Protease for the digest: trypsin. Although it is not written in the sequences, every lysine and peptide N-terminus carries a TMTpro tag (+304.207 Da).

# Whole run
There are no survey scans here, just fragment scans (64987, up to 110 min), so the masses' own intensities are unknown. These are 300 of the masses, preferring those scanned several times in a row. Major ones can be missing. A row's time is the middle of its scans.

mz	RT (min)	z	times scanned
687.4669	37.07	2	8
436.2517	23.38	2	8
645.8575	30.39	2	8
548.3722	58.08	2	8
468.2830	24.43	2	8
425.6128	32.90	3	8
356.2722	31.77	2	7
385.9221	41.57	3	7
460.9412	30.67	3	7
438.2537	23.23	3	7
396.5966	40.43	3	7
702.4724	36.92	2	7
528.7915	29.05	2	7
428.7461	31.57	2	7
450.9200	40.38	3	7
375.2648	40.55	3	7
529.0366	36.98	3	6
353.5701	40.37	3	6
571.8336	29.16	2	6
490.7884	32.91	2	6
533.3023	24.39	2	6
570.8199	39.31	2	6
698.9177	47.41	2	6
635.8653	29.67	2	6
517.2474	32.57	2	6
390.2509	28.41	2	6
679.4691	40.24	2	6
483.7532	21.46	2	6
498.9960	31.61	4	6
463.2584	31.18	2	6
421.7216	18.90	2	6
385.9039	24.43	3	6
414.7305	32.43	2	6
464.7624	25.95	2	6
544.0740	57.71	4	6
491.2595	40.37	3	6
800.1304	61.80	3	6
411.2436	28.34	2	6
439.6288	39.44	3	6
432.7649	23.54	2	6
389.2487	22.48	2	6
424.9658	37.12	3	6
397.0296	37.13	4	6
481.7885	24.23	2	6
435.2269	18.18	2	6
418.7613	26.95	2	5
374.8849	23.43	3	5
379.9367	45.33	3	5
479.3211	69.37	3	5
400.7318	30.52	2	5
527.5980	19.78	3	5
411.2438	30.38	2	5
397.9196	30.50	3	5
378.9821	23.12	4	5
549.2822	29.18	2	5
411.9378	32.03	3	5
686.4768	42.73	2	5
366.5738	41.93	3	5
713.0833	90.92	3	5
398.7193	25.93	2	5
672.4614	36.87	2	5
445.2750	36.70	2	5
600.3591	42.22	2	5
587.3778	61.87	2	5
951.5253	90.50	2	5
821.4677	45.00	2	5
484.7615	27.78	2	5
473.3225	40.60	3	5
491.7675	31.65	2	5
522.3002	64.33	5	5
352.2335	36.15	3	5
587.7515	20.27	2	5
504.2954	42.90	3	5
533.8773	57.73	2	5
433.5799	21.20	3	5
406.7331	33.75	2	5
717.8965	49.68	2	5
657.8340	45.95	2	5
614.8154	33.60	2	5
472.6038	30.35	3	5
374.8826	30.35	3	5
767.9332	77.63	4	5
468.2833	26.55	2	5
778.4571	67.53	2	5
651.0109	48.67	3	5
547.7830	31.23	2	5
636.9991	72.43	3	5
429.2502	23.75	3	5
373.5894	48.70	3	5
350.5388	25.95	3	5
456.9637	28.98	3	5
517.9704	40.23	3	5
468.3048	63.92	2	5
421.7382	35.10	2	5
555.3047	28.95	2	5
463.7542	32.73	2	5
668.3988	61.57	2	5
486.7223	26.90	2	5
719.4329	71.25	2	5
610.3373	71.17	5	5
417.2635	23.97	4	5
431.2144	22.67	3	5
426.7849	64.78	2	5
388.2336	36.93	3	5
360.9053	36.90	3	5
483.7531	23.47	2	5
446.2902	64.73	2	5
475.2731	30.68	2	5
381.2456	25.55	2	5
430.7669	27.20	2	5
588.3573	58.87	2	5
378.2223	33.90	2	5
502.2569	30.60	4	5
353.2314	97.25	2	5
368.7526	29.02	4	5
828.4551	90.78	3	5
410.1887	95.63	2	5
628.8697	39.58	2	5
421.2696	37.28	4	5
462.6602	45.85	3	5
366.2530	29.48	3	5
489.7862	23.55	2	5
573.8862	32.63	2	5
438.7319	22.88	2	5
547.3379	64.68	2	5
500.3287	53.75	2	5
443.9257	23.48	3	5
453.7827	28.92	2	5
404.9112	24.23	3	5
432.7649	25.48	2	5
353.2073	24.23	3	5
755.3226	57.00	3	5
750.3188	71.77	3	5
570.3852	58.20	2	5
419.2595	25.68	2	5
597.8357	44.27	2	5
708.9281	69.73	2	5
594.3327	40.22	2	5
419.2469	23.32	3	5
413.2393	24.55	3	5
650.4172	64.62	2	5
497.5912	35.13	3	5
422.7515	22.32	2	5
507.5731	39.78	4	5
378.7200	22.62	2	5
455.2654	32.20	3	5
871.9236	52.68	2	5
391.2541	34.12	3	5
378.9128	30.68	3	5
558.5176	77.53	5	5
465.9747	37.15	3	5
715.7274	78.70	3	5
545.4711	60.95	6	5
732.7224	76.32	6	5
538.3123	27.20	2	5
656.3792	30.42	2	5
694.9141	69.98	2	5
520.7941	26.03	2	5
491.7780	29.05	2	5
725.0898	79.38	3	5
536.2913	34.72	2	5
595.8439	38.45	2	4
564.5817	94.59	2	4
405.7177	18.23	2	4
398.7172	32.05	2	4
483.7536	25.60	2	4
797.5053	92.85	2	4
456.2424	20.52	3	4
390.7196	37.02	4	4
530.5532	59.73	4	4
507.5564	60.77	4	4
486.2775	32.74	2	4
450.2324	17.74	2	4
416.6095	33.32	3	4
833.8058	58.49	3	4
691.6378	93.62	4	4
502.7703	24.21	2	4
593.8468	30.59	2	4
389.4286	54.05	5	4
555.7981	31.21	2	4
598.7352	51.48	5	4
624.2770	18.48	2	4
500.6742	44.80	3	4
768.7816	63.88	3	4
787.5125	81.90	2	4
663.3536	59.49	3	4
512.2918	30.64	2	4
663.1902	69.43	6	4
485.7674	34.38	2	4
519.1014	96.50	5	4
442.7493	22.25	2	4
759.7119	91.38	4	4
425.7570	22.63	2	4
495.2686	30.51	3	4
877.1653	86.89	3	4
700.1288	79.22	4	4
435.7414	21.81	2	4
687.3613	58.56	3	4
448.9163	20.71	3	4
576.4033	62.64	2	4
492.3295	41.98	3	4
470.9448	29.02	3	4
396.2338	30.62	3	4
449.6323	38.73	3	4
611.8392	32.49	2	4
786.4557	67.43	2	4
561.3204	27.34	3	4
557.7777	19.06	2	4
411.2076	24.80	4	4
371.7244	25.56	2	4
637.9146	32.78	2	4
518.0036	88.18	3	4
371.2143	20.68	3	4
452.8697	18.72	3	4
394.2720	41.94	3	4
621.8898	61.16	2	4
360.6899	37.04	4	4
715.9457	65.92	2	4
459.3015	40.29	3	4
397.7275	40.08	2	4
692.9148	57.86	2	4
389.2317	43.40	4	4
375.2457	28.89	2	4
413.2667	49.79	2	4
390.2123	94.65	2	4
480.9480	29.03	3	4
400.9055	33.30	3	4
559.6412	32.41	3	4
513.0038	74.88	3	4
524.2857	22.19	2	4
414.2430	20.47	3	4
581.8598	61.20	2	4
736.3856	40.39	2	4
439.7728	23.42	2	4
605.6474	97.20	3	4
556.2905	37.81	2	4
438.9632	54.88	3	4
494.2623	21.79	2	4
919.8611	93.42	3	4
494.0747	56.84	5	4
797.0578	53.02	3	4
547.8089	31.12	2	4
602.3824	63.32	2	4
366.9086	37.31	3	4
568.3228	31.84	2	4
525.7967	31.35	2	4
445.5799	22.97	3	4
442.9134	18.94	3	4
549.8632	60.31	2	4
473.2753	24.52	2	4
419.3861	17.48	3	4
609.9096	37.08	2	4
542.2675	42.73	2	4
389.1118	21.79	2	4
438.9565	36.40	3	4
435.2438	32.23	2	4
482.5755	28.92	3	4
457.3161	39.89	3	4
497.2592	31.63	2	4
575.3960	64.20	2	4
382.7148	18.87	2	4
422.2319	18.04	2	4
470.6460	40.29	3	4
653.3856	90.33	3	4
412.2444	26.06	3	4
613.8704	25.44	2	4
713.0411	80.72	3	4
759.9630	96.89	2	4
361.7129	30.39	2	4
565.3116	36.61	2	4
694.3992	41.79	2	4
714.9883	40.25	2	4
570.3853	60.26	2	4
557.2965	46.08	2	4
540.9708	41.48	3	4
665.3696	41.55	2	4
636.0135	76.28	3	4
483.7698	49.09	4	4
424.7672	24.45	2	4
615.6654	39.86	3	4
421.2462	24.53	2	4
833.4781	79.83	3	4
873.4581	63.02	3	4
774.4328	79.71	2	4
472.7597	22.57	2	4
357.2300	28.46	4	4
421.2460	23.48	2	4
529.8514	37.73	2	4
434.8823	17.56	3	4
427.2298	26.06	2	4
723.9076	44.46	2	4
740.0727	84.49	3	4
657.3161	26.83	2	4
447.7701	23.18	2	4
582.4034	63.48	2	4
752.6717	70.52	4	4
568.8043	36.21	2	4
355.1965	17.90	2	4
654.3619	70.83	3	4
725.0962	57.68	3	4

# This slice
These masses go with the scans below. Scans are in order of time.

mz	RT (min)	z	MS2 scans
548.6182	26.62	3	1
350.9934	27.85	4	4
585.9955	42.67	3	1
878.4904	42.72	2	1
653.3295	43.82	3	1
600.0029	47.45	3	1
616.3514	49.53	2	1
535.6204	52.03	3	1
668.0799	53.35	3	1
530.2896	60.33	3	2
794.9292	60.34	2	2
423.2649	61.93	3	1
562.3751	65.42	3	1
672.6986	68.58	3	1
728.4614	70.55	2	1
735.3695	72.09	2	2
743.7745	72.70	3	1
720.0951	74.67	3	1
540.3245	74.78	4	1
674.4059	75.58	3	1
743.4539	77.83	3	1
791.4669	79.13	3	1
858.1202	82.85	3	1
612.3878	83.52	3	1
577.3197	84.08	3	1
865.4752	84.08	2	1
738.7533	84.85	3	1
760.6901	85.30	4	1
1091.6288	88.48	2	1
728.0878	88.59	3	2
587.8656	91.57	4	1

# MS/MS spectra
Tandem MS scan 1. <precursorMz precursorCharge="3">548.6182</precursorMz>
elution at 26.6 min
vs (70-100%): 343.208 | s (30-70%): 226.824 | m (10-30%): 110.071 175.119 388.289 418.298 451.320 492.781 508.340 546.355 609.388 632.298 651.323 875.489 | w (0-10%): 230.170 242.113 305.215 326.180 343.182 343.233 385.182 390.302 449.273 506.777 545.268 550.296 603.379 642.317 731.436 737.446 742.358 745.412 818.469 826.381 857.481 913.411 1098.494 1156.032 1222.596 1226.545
Annotation: 110.07 -> imm(H), 175.12 -> y1, 305.22 -> intact tag, 326.18 -> y3-NH3, 343.21 -> y3, 385.18 -> y7++, 390.30 -> a1, 418.30 -> b1, 506.78 -> b7++, 545.27 -> y5, 546.36 -> b2, 550.30 -> b8++, 603.38 -> b3, 632.30 -> y6, 642.32 -> b10-H2O++, 651.32 -> b10++, 731.44 -> b4, 818.47 -> b5, 826.38 -> y8, 857.48 -> b6-H2O, 875.49 -> b6, 913.41 -> y9, 1098.49 -> y11, 1226.55 -> y12
Best match: IQGQSGHSSDPAR
Chance of being right: 0.99
Close rivals: none close

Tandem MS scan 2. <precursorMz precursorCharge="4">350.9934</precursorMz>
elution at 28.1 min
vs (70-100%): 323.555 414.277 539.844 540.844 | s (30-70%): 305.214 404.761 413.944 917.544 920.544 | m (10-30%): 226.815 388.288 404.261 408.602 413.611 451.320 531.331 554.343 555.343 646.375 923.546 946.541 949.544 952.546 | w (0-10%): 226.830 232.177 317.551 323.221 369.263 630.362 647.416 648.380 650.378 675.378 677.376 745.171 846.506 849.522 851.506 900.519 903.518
Annotation: none made
Best match: unknown

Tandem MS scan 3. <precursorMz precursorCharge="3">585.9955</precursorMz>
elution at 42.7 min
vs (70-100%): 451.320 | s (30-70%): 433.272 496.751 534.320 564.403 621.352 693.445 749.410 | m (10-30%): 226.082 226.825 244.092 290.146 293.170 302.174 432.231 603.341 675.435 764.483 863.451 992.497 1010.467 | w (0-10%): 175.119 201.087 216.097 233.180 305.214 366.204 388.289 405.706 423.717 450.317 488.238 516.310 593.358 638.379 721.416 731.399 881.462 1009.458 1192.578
Annotation: 201.09 -> internal-EA, 216.10 -> internal-SQ, 226.08 -> internal-NE-H2O, 244.09 -> internal-NE, 305.21 -> intact tag, 433.27 -> b1, 451.32 -> y1, 516.31 -> b2-H2O, 534.32 -> b2, 564.40 -> y2, 593.36 -> a3, 603.34 -> b3-H2O, 621.35 -> b3, 675.44 -> y3-H2O, 693.45 -> y3, 721.42 -> a4, 731.40 -> b4-H2O, 749.41 -> b4, 764.48 -> y4, 863.45 -> b5, 992.50 -> b6, 1192.58 -> b8
Best match: QTSQNEAELK
Chance of being right: 0.99
Close rivals: none close

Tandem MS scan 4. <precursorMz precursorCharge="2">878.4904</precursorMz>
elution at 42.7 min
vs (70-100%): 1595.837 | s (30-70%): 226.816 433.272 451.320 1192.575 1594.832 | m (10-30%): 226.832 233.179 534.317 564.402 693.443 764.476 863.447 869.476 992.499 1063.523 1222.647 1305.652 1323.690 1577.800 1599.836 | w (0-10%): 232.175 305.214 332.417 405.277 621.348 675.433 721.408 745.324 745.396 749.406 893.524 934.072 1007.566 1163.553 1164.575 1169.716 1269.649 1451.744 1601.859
The same neutral mass as scan 3, at another charge and at about the same time. Recurring here: that scan's b4, b5, b6, b8, y1, y2, y3 and y4.
Annotation: 305.21 -> intact tag, 405.28 -> a1, 433.27 -> b1, 451.32 -> y1, 534.32 -> b2, 564.40 -> y2, 621.35 -> b3, 675.43 -> y3-H2O, 693.44 -> y3, 721.41 -> a4, 749.41 -> b4, 764.48 -> y4, 863.45 -> b5, 869.48 -> prec-H2O++, 893.52 -> y5, 992.50 -> b6, 1007.57 -> y6, 1063.52 -> b7, 1164.58 -> a8, 1192.58 -> b8, 1222.65 -> y8, 1305.65 -> b9, 1323.69 -> y9
Best match: QTSQNEAELK
Chance of being right: 0.99
Close rivals: none close

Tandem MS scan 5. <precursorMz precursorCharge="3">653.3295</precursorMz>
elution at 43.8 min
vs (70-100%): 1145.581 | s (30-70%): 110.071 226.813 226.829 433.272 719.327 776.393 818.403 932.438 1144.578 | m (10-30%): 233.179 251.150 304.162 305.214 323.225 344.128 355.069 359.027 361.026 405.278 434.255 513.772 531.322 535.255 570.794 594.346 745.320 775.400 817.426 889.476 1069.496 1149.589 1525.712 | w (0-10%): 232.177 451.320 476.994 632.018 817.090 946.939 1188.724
Annotation: 110.07 -> imm(H), 251.15 -> internal-IH, 304.16 -> y2, 305.21 -> intact tag, 344.13 -> internal-PMD, 405.28 -> a1, 433.27 -> b1, 513.77 -> b6++, 535.26 -> y9++, 570.79 -> b7++, 719.33 -> y6, 776.39 -> b4, 818.40 -> y7, 889.48 -> b5, 932.44 -> y8, 1069.50 -> y9, 1525.71 -> y13
Best match: QPMDIHNVGTQEER
Chance of being right: 0.99
Close rivals: none close

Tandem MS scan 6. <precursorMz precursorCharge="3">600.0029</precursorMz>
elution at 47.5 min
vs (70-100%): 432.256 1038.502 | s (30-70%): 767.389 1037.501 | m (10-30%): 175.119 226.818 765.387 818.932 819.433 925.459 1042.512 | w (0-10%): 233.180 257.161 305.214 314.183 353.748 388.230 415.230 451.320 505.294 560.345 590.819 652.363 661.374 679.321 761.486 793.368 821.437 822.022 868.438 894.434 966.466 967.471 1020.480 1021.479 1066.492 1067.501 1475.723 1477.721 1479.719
Annotation: 175.12 -> y1, 257.16 -> y2-NH3, 305.21 -> intact tag, 353.75 -> y3++, 560.35 -> y7++, 652.36 -> y9-H2O++, 661.37 -> y9++, 679.32 -> b4, 793.37 -> b5
Best match: GDSN[Deamidated]NLADKVR
Chance of being right: 0.70
Close rivals: anything else (prob. 0.30)

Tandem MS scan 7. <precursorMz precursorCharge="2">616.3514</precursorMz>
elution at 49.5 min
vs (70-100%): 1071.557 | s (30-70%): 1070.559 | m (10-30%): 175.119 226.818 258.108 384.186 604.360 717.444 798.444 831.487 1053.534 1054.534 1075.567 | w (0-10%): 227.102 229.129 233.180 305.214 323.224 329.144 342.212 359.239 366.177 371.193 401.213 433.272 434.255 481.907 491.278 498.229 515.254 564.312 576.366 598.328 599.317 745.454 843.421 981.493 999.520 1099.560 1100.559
Annotation: 175.12 -> y1, 305.21 -> intact tag, 384.19 -> y3-NH3, 401.21 -> y3, 434.26 -> b1, 491.28 -> b2, 498.23 -> y4-NH3, 515.25 -> y4, 576.37 -> a3, 604.36 -> b3, 717.44 -> b4, 798.44 -> y7, 831.49 -> b5
Best match: EGLINPER
Chance of being right: 0.99
Close rivals: none close

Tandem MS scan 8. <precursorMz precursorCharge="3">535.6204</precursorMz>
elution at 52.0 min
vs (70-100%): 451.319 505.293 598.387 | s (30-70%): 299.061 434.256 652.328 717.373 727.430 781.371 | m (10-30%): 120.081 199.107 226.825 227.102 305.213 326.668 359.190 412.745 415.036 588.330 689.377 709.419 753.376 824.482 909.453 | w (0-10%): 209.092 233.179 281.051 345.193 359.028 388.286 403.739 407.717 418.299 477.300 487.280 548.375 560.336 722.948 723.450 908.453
Annotation: 120.08 -> imm(F), 199.11 -> internal-EP-CO, 209.09 -> internal-EP-H2O, 227.10 -> internal-EP, 305.21 -> intact tag, 403.74 -> y4-H2O++, 412.75 -> y4++, 434.26 -> b1, 451.32 -> y1, 477.30 -> a2, 487.28 -> b2-H2O, 505.29 -> b2, 588.33 -> b3-CH4SO, 598.39 -> y2, 652.33 -> b3, 709.42 -> y3-H2O, 717.37 -> b4-CH4SO, 727.43 -> y3, 753.38 -> a4, 781.37 -> b4, 824.48 -> y4
Best match: EAM[Oxidation]EPEFK
Chance of being right: 0.99
Close rivals: none close

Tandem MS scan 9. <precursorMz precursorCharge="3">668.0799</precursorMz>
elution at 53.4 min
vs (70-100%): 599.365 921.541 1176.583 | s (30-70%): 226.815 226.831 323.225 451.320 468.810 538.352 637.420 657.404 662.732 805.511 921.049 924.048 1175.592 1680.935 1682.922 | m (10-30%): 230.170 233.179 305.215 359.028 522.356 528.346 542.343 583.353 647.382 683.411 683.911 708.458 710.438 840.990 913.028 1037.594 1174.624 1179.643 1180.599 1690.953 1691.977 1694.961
Annotation: 305.22 -> intact tag, 451.32 -> y1, 468.81 -> b3++, 538.35 -> y2, 542.34 -> b4++, 599.37 -> b5++, 637.42 -> y3, 683.41 -> b7++, 683.91 -> b7++ isotope, 708.46 -> y4, 805.51 -> y5
Best match: KAQFNPAVSK
Chance of being right: 0.99
Close rivals: none close

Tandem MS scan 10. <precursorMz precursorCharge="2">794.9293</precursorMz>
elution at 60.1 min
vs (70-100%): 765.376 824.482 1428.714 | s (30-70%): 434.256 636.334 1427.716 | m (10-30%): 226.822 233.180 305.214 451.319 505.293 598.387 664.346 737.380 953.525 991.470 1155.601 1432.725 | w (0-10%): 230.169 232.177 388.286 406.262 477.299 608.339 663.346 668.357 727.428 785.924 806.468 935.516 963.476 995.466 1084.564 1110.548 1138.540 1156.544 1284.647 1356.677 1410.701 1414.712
Compared with scan 8, the neutral mass is about 16.00 Da lighter. The peaks in common include that scan's b1, b2, y1, y2, y3 and y4. Moved by the same mass: scan 8's b3 to 636.33, b4 to 765.38.
Annotation: 305.21 -> intact tag, 406.26 -> a1, 434.26 -> b1, 451.32 -> y1, 477.30 -> a2, 505.29 -> b2, 598.39 -> y2, 608.34 -> a3, 636.33 -> b3, 727.43 -> y3, 737.38 -> a4, 765.38 -> b4, 785.92 -> prec-H2O++, 806.47 -> y4-H2O, 824.48 -> y4, 935.52 -> y5-H2O, 953.53 -> y5, 963.48 -> a6, 991.47 -> b6, 1084.56 -> y6, 1110.55 -> a7, 1138.54 -> b7, 1155.60 -> y7
Best match: EAMEPEFK
Chance of being right: 0.99
Close rivals: none close

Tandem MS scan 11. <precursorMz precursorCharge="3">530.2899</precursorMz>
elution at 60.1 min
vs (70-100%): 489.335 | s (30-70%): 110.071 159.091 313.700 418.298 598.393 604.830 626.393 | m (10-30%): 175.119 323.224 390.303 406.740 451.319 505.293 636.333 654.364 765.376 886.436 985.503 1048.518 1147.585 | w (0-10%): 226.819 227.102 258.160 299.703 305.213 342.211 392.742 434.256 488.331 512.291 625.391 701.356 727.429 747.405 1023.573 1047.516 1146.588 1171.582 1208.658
The same neutral mass as scan 10, in a different charge state and at about the same time. Recurring here: that scan's b1, b2, b3, b4, y1, y2 and y3.
Annotation: 305.21 -> intact tag, 434.26 -> b1, 451.32 -> y1, 505.29 -> b2, 598.39 -> y2, 636.33 -> b3, 727.43 -> y3, 765.38 -> b4
Best match: EAMEPEFK
Chance of being right: 0.99
Close rivals: none close

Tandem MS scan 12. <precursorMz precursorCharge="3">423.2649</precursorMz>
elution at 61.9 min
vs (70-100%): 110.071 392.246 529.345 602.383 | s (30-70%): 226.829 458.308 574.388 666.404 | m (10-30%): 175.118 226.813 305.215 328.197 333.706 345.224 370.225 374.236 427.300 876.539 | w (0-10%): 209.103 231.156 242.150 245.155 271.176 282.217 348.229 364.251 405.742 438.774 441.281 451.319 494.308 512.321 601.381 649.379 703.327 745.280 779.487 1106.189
Annotation: 110.07 -> imm(H), 175.12 -> y1, 209.10 -> internal-HA, 242.15 -> internal-ALG, 271.18 -> y2-NH3, 305.22 -> intact tag, 328.20 -> y3-NH3, 333.71 -> y6++, 345.22 -> y3, 364.25 -> a1, 370.23 -> b4++, 392.25 -> b1, 405.74 -> b5++, 438.77 -> y8++, 441.28 -> y4-NH3, 458.31 -> y4, 512.32 -> y5-NH3, 529.35 -> y5, 574.39 -> a3, 602.38 -> b3, 649.38 -> y6-NH3, 666.40 -> y6, 779.49 -> y7, 876.54 -> y8
Best match: SPLHALGLR
Chance of being right: 0.99
Close rivals: none close

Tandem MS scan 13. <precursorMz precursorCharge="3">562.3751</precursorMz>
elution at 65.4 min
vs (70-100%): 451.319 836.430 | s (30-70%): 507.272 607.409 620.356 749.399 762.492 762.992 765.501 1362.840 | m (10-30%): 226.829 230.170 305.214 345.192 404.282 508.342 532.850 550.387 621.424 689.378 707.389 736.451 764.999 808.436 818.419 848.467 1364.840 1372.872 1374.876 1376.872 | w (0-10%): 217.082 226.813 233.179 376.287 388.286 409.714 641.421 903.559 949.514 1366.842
Annotation: 305.21 -> intact tag, 376.29 -> a1, 404.28 -> b1, 451.32 -> y1, 508.34 -> y2, 532.85 -> b4++, 621.42 -> y3, 641.42 -> y6++, 736.45 -> y4
Best match: VLKDLGK
Chance of being right: 0.99
Close rivals: none close
Looks chimeric with: SDLSELEGVK, charge 3, m/z 562.33; its peaks: 507.27 -> b2, 550.39 -> y2, 607.41 -> y3, 620.36 -> b3, 707.39 -> b4, 836.43 -> b5, 949.51 -> b6

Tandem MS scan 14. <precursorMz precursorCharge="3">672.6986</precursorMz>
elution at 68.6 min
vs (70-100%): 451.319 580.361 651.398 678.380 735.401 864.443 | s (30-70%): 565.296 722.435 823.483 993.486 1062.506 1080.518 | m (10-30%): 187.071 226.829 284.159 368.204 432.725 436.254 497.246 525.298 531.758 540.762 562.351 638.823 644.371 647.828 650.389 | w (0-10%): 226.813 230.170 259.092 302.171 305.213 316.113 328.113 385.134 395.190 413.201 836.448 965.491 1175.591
Annotation: 187.07 -> internal-GE, 259.09 -> internal-EE, 284.16 -> internal-SLT-H2O, 302.17 -> internal-SLT, 305.21 -> intact tag, 316.11 -> internal-GEE, 436.25 -> b1, 451.32 -> y1, 562.35 -> y2-H2O, 565.30 -> b2, 580.36 -> y2, 650.39 -> a3, 651.40 -> y3, 678.38 -> b3, 722.44 -> y4, 735.40 -> b4, 823.48 -> y5, 836.45 -> a5, 864.44 -> b5, 965.49 -> a6, 993.49 -> b6, 1062.51 -> b7-H2O, 1080.52 -> b7, 1175.59 -> b8-H2O
Best match: MELGEESLTAAEK
Chance of being right: 0.99
Close rivals: none close

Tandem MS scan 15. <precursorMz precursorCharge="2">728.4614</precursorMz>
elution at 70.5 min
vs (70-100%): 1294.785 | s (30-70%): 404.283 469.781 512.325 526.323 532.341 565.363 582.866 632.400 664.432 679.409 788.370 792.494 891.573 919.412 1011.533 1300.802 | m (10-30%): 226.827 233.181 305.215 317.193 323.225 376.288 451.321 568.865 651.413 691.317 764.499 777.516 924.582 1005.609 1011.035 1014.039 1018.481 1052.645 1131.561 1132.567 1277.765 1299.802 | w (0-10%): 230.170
Annotation: 305.22 -> intact tag, 376.29 -> a1, 404.28 -> b1, 451.32 -> y1, 532.34 -> b2, 565.36 -> y2, 651.41 -> a3, 664.43 -> y3, 679.41 -> b3, 764.50 -> a4, 777.52 -> y4, 792.49 -> b4, 924.58 -> y5, 1005.61 -> b6, 1052.65 -> y6
Best match: VQFIVNK
Chance of being right: 0.99
Close rivals: none close

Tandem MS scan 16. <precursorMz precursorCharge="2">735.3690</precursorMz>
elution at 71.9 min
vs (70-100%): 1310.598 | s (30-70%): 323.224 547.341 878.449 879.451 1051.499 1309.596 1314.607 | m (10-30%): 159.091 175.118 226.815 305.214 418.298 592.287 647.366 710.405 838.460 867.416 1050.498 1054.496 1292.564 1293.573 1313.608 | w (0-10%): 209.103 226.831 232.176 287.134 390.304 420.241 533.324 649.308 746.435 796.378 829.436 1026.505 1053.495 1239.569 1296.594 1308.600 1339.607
Annotation: 159.09 -> imm(W), 175.12 -> y1, 287.13 -> y2-NH3, 305.21 -> intact tag, 420.24 -> b1, 592.29 -> b3, 649.31 -> b4, 796.38 -> b5, 867.42 -> b6, 878.45 -> y7, 1050.50 -> y9, 1053.50 -> b7
Best match: DGDGFAWIER
Chance of being right: 0.85
Close rivals: DGDGFAWLER (prob. 0.10)
Mass alone cannot separate the I and L versions.

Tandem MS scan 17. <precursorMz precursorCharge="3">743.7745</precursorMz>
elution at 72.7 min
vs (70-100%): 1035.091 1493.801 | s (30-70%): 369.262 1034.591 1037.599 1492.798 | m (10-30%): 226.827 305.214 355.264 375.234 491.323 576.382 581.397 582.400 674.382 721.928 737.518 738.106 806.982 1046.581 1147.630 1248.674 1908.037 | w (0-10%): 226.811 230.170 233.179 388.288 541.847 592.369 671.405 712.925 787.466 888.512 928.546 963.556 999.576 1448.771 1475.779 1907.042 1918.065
Annotation: 305.21 -> intact tag, 369.26 -> b1++, 375.23 -> y3, 491.32 -> b3++, 541.85 -> b4++, 592.37 -> b5++, 671.41 -> b7++, 674.38 -> y6, 712.93 -> b8-H2O++, 721.93 -> b8++, 737.52 -> b1, 738.11 -> prec-NH3+++, 787.47 -> y7, 806.98 -> b10++, 888.51 -> y8, 1046.58 -> y10, 1147.63 -> y11, 1248.67 -> y12, 1475.78 -> y14-NH3, 1492.80 -> y14, 1493.80 -> y14 isotope
Best match: KPFTTGTTLGIELSR
Chance of being right: 0.99
Close rivals: none close

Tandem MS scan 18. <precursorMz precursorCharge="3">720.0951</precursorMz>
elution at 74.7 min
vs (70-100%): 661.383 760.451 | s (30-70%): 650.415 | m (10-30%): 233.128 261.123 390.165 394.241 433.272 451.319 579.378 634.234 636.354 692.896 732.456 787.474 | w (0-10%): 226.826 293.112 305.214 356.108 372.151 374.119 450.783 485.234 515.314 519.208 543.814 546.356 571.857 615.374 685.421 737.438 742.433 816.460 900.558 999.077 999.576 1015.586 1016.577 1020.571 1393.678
Annotation: 305.21 -> intact tag, 451.32 -> y1, 515.31 -> b3++, 571.86 -> b4++, 615.37 -> b5++, 685.42 -> y3, 737.44 -> b7++, 816.46 -> y4, 1016.58 -> y6
Best match: KYEISLMAYK
Chance of being right: 0.90
Close rivals: none close
Looks chimeric with: QLDVPYEEDVIANADIHAQK, charge 4, m/z 719.89; its peaks: 546.36 -> b2, 579.38 -> y2, 650.42 -> y3, 661.38 -> b3, 760.45 -> b4, 787.47 -> y4, 900.56 -> y5, 1015.59 -> y6, 1020.57 -> b6, 1393.68 -> b9

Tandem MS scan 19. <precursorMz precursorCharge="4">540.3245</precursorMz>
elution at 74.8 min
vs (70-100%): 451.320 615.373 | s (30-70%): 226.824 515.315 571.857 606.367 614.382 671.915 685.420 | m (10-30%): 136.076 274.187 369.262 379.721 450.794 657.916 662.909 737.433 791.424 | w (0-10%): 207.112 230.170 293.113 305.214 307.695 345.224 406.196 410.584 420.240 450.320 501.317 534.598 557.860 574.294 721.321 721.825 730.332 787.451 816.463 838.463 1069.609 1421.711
Same neutral mass as scan 18, in a different charge state and at about the same time. Shared peaks include scan 18's b3++, b4++, b5++, b7++, y1, y3 and y4.
Annotation: 136.08 -> imm(Y), 293.11 -> internal-YE, 305.21 -> intact tag, 307.70 -> y2++, 369.26 -> b1++, 406.20 -> internal-YEI, 450.79 -> b2++, 451.32 -> y1, 515.32 -> b3++, 571.86 -> b4++, 606.37 -> b5-H2O++, 614.38 -> y2, 615.37 -> b5++, 662.91 -> b6-H2O++, 671.92 -> b6++, 685.42 -> y3, 737.43 -> b7++, 816.46 -> y4
Best match: KYEISLMAYK
Chance of being right: 0.99
Close rivals: none close

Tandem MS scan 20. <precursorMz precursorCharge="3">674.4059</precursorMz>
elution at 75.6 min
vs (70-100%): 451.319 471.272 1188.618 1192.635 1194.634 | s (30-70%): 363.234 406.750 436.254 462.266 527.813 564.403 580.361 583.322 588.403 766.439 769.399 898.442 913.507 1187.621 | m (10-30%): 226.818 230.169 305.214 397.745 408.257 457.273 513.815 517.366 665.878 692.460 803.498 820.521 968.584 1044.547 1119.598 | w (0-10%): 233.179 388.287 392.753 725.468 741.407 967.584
Annotation: 305.21 -> intact tag, 363.23 -> b4++, 397.75 -> b5-H2O++, 406.75 -> b5++, 451.32 -> y1, 462.27 -> b6-H2O++, 471.27 -> b6++, 517.37 -> b2, 527.81 -> b7++, 564.40 -> y2, 588.40 -> b3, 692.46 -> y3, 725.47 -> b4, 803.50 -> y4-NH3, 820.52 -> y4, 967.58 -> y5, 968.58 -> y5 isotope
Best match: VLAHSELFQQLK
Chance of being right: 0.99
Close rivals: none close

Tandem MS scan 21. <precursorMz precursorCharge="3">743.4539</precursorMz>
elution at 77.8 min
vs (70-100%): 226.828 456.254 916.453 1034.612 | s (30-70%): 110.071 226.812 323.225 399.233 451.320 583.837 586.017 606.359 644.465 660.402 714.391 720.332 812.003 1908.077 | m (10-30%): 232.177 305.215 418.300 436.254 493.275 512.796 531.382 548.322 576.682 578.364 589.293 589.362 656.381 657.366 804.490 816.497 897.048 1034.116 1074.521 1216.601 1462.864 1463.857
Annotation: 305.22 -> intact tag, 436.25 -> b1, 451.32 -> y1, 493.28 -> b2, 578.36 -> a3, 606.36 -> b3, 812.00 -> y9++, 816.50 -> b5, 897.05 -> y11++
Best match: MGLPILTEGKEK
Chance of being right: 0.60
Close rivals: MGLPLLTEGKEK (prob. 0.30)
Mass alone cannot separate the I and L versions.

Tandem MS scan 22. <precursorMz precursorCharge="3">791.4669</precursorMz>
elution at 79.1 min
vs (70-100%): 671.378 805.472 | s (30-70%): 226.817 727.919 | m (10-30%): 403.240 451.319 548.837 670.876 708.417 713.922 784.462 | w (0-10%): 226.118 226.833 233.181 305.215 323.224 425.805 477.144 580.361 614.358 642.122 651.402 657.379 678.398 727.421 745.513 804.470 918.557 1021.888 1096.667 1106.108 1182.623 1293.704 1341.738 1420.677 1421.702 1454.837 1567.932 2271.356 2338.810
Annotation: 226.12 -> internal-PGA, 305.22 -> intact tag, 403.24 -> y5++, 425.81 -> b2++, 451.32 -> y1, 548.84 -> b4++, 580.36 -> y2, 614.36 -> b5++, 651.40 -> y3, 671.38 -> b6++, 708.42 -> y4, 727.92 -> b7++, 784.46 -> b8++, 805.47 -> y5, 918.56 -> y6, 1096.67 -> b4, 1341.74 -> b6, 1454.84 -> b7
Best match: KIMDMNLLPGAEK
Chance of being right: 0.99
Close rivals: none close

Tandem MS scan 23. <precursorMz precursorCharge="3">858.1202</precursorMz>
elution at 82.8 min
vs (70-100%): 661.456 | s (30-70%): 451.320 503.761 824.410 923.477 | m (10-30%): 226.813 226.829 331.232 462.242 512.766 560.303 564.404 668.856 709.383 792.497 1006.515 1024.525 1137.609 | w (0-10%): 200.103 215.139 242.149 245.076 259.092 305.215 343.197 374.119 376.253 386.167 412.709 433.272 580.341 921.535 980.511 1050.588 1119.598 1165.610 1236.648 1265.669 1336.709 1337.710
Annotation: 200.10 -> internal-QA, 215.14 -> internal-TL, 242.15 -> internal-LQ, 245.08 -> internal-ED, 259.09 -> internal-EE, 305.22 -> intact tag, 331.23 -> y3++, 343.20 -> internal-TLQ, 374.12 -> internal-DEE, 376.25 -> b1, 386.17 -> internal-QAAD, 433.27 -> b2, 451.32 -> y1, 564.40 -> y2, 580.34 -> b3, 661.46 -> y3, 709.38 -> b4, 792.50 -> y4, 824.41 -> b5, 921.54 -> y5, 923.48 -> b6, 1006.52 -> b7-H2O, 1024.53 -> b7, 1050.59 -> y6, 1119.60 -> b8-H2O, 1137.61 -> b8, 1165.61 -> y7, 1236.65 -> y8, 1265.67 -> b9, 1336.71 -> b10, 1337.71 -> b10 isotope
Best match: AGFEDVTLQAADEEMPLK
Chance of being right: 0.99
Close rivals: none close

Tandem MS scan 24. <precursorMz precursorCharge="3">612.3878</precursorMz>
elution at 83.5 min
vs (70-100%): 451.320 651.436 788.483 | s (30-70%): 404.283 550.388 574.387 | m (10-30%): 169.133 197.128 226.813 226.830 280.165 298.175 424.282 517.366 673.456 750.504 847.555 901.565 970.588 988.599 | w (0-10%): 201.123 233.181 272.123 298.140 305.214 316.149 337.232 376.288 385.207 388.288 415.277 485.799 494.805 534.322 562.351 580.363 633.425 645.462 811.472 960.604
Annotation: 169.13 -> internal-PV-CO, 197.13 -> internal-PV, 201.12 -> internal-LS, 272.12 -> internal-GVD, 280.17 -> internal-LSP-H2O, 298.14 -> internal-DLS-H2O, 298.18 -> internal-LSP, 305.21 -> intact tag, 316.15 -> internal-DLS, 376.29 -> a1, 385.21 -> internal-LGVD, 404.28 -> b1, 415.28 -> y5-H2O++, 424.28 -> y5++, 451.32 -> y1, 517.37 -> b2, 550.39 -> y2, 574.39 -> b3, 633.43 -> y3-H2O, 645.46 -> a4, 651.44 -> y3, 673.46 -> b4, 750.50 -> y4, 788.48 -> b5, 847.56 -> y5, 901.57 -> b6, 960.60 -> a7, 970.59 -> b7-H2O, 988.60 -> b7
Best match: VLGVDLSPVTVK
Chance of being right: 0.99
Close rivals: none close

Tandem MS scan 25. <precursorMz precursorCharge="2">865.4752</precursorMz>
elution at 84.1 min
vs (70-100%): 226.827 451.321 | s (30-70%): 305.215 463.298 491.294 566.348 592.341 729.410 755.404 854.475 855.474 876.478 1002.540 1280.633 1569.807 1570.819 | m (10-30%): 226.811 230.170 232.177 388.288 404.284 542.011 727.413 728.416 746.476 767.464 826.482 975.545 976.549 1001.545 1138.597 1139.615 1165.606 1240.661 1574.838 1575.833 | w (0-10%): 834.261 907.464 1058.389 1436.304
Annotation: 305.22 -> intact tag, 451.32 -> y1, 463.30 -> a1, 491.29 -> b1, 566.35 -> y2, 592.34 -> b2, 727.41 -> a3, 729.41 -> y3, 755.40 -> b3, 826.48 -> a4, 854.48 -> b4, 876.48 -> y4, 975.55 -> y5, 1001.55 -> b5
Best match: WTYVFYDK
Chance of being right: 0.99
Close rivals: none close

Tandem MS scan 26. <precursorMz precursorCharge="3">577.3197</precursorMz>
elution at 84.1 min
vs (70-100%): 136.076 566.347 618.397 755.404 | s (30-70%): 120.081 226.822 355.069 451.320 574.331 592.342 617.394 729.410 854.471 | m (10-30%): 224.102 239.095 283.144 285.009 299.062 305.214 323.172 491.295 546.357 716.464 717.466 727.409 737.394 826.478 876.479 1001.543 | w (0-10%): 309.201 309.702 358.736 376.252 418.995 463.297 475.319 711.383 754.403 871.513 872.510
Same neutral mass as scan 25, at another charge and at about the same time. Shared peaks include that scan's b2, b3, b4, b5, y1, y2, y3 and y4.
Annotation: 120.08 -> imm(F), 136.08 -> imm(Y), 305.21 -> intact tag, 451.32 -> y1, 463.30 -> a1, 491.30 -> b1, 566.35 -> y2, 574.33 -> b2-H2O, 592.34 -> b2, 727.41 -> a3, 729.41 -> y3, 737.39 -> b3-H2O, 755.40 -> b3, 826.48 -> a4, 854.47 -> b4, 876.48 -> y4, 1001.54 -> b5
Best match: WTYVFYDK
Chance of being right: 0.99
Close rivals: none close

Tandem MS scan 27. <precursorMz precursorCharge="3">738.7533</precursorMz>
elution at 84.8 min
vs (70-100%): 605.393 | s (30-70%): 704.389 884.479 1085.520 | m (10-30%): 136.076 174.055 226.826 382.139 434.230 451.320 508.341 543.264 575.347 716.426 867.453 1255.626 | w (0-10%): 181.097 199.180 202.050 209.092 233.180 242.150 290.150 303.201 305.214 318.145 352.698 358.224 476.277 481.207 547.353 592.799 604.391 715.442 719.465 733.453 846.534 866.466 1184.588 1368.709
Annotation: 136.08 -> imm(Y), 242.15 -> internal-IQ, 290.15 -> internal-W[Dioxidation]V-CO, 303.20 -> y3++, 305.21 -> intact tag, 318.15 -> internal-W[Dioxidation]V, 382.14 -> internal-YW[Dioxidation], 451.32 -> y1, 476.28 -> b2, 481.21 -> internal-YW[Dioxidation]V, 508.34 -> y2, 547.35 -> a3, 575.35 -> b3, 605.39 -> y3, 704.39 -> b4, 715.44 -> y4-H2O, 716.43 -> y4-NH3, 733.45 -> y4, 846.53 -> y5, 867.45 -> b5, 1085.52 -> b6, 1184.59 -> b7, 1255.63 -> b8, 1368.71 -> b9
Best match: GNVEYW[Dioxidation]VALIQPGK
Chance of being right: 0.90
Close rivals: none close

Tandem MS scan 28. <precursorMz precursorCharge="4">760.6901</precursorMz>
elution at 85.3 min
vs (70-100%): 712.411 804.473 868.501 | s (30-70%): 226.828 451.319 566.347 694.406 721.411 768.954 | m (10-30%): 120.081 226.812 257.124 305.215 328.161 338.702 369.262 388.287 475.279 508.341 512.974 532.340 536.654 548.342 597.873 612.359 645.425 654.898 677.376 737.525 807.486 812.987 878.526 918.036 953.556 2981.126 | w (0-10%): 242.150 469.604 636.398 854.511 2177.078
Annotation: 120.08 -> imm(F), 242.15 -> internal-LQ, 257.12 -> internal-AAN, 305.22 -> intact tag, 328.16 -> internal-NVN, 338.70 -> y3-H2O++, 369.26 -> b1++, 451.32 -> y1, 548.34 -> b4++, 566.35 -> y2, 597.87 -> b5++, 654.90 -> b6++, 677.38 -> y3-NH3, 694.41 -> y3, 712.41 -> b7++, 768.95 -> b8++, 804.47 -> b9++, 807.49 -> y4, 868.50 -> b10++, 878.53 -> y5, 918.04 -> b11++, 953.56 -> b12++
Best match: KPFNVNDLAQVAANAALQDK
Chance of being right: 0.99
Close rivals: none close

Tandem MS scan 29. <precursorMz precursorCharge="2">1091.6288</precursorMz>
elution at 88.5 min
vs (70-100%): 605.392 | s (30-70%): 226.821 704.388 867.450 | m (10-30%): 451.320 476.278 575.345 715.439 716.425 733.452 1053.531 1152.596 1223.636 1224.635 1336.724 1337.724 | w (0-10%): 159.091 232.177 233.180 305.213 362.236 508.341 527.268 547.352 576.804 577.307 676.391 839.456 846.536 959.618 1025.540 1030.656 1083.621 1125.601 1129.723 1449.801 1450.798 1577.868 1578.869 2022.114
Compared with scan 27, this peptide measures about 32.00 Da lighter. Recurring here: scan 27's b3, b4, b5, y1, y2, y3, y4 and y5. Moved by the same mass: that scan's b6 to 1053.53, b7 to 1152.60, b8 to 1223.64, b9 to 1336.72.
Annotation: 159.09 -> imm(W), 305.21 -> intact tag, 362.24 -> b1, 451.32 -> y1, 476.28 -> b2, 508.34 -> y2, 547.35 -> a3, 575.35 -> b3, 605.39 -> y3, 676.39 -> a4, 704.39 -> b4, 715.44 -> y4-H2O, 716.43 -> y4-NH3, 733.45 -> y4, 839.46 -> a5, 846.54 -> y5, 867.45 -> b5, 959.62 -> y6, 1025.54 -> a6, 1030.66 -> y7, 1053.53 -> b6, 1129.72 -> y8, 1152.60 -> b7, 1223.64 -> b8, 1224.64 -> b8 isotope, 1336.72 -> b9, 1337.72 -> b9 isotope, 1449.80 -> b10, 1450.80 -> b10 isotope, 1577.87 -> b11
Best match: GNVEYWVALIQPGK
Chance of being right: 0.99
Close rivals: none close

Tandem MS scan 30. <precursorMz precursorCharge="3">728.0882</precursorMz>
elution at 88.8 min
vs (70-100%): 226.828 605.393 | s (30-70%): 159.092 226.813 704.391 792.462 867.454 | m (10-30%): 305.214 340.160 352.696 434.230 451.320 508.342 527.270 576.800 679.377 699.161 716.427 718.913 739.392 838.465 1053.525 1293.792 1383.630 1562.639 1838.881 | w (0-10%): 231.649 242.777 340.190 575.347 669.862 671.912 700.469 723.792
Same neutral mass as scan 29, at another charge and at about the same time. Shared peaks include scan 29's b3, b4, b5, b6, y1, y2 and y3.
Annotation: 159.09 -> imm(W), 305.21 -> intact tag, 451.32 -> y1, 508.34 -> y2, 575.35 -> b3, 605.39 -> y3, 704.39 -> b4, 716.43 -> y4-NH3, 867.45 -> b5, 1053.53 -> b6
Best match: GNVEYWVALIQPGK
Chance of being right: 0.99
Close rivals: none close

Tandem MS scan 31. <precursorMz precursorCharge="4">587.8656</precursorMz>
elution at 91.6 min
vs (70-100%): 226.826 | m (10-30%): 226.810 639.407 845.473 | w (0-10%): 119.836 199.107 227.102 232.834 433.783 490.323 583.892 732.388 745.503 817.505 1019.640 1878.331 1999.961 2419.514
Annotation: 433.78 -> b2++, 490.32 -> b3++, 639.41 -> b6++, 732.39 -> y6, 845.47 -> y7
Best match: KELLGQLLLDEIVTR
Chance of being right: 0.90
Close rivals: none close

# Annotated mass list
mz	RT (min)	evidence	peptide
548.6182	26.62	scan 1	IQGQSGHSSDPAR
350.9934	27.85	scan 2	no label
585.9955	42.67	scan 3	QTSQNEAELK
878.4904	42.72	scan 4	QTSQNEAELK
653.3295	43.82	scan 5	QPMDIHNVGTQEER
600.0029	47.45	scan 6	GDSN[Deamidated]NLADKVR (uncertain)
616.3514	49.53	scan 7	EGLINPER
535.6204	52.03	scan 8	EAM[Oxidation]EPEFK
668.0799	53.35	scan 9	KAQFNPAVSK
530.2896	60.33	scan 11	EAMEPEFK
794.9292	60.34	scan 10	EAMEPEFK
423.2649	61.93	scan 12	SPLHALGLR
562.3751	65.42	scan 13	VLKDLGK
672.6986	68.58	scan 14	MELGEESLTAAEK
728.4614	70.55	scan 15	VQFIVNK
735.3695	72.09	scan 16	DGDGFAWIER
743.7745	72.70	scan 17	KPFTTGTTLGIELSR
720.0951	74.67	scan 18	KYEISLMAYK
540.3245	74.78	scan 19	KYEISLMAYK
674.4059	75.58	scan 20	VLAHSELFQQLK
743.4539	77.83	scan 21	MGLPILTEGKEK (I or L uncertain)
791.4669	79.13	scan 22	KIMDMNLLPGAEK
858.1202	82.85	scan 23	AGFEDVTLQAADEEMPLK
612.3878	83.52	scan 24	VLGVDLSPVTVK
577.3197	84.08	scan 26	WTYVFYDK
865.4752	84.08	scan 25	WTYVFYDK
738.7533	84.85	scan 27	GNVEYW[Dioxidation]VALIQPGK
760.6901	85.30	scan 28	KPFNVNDLAQVAANAALQDK
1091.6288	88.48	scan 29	GNVEYWVALIQPGK
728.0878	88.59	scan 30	GNVEYWVALIQPGK
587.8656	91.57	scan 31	KELLGQLLLDEIVTR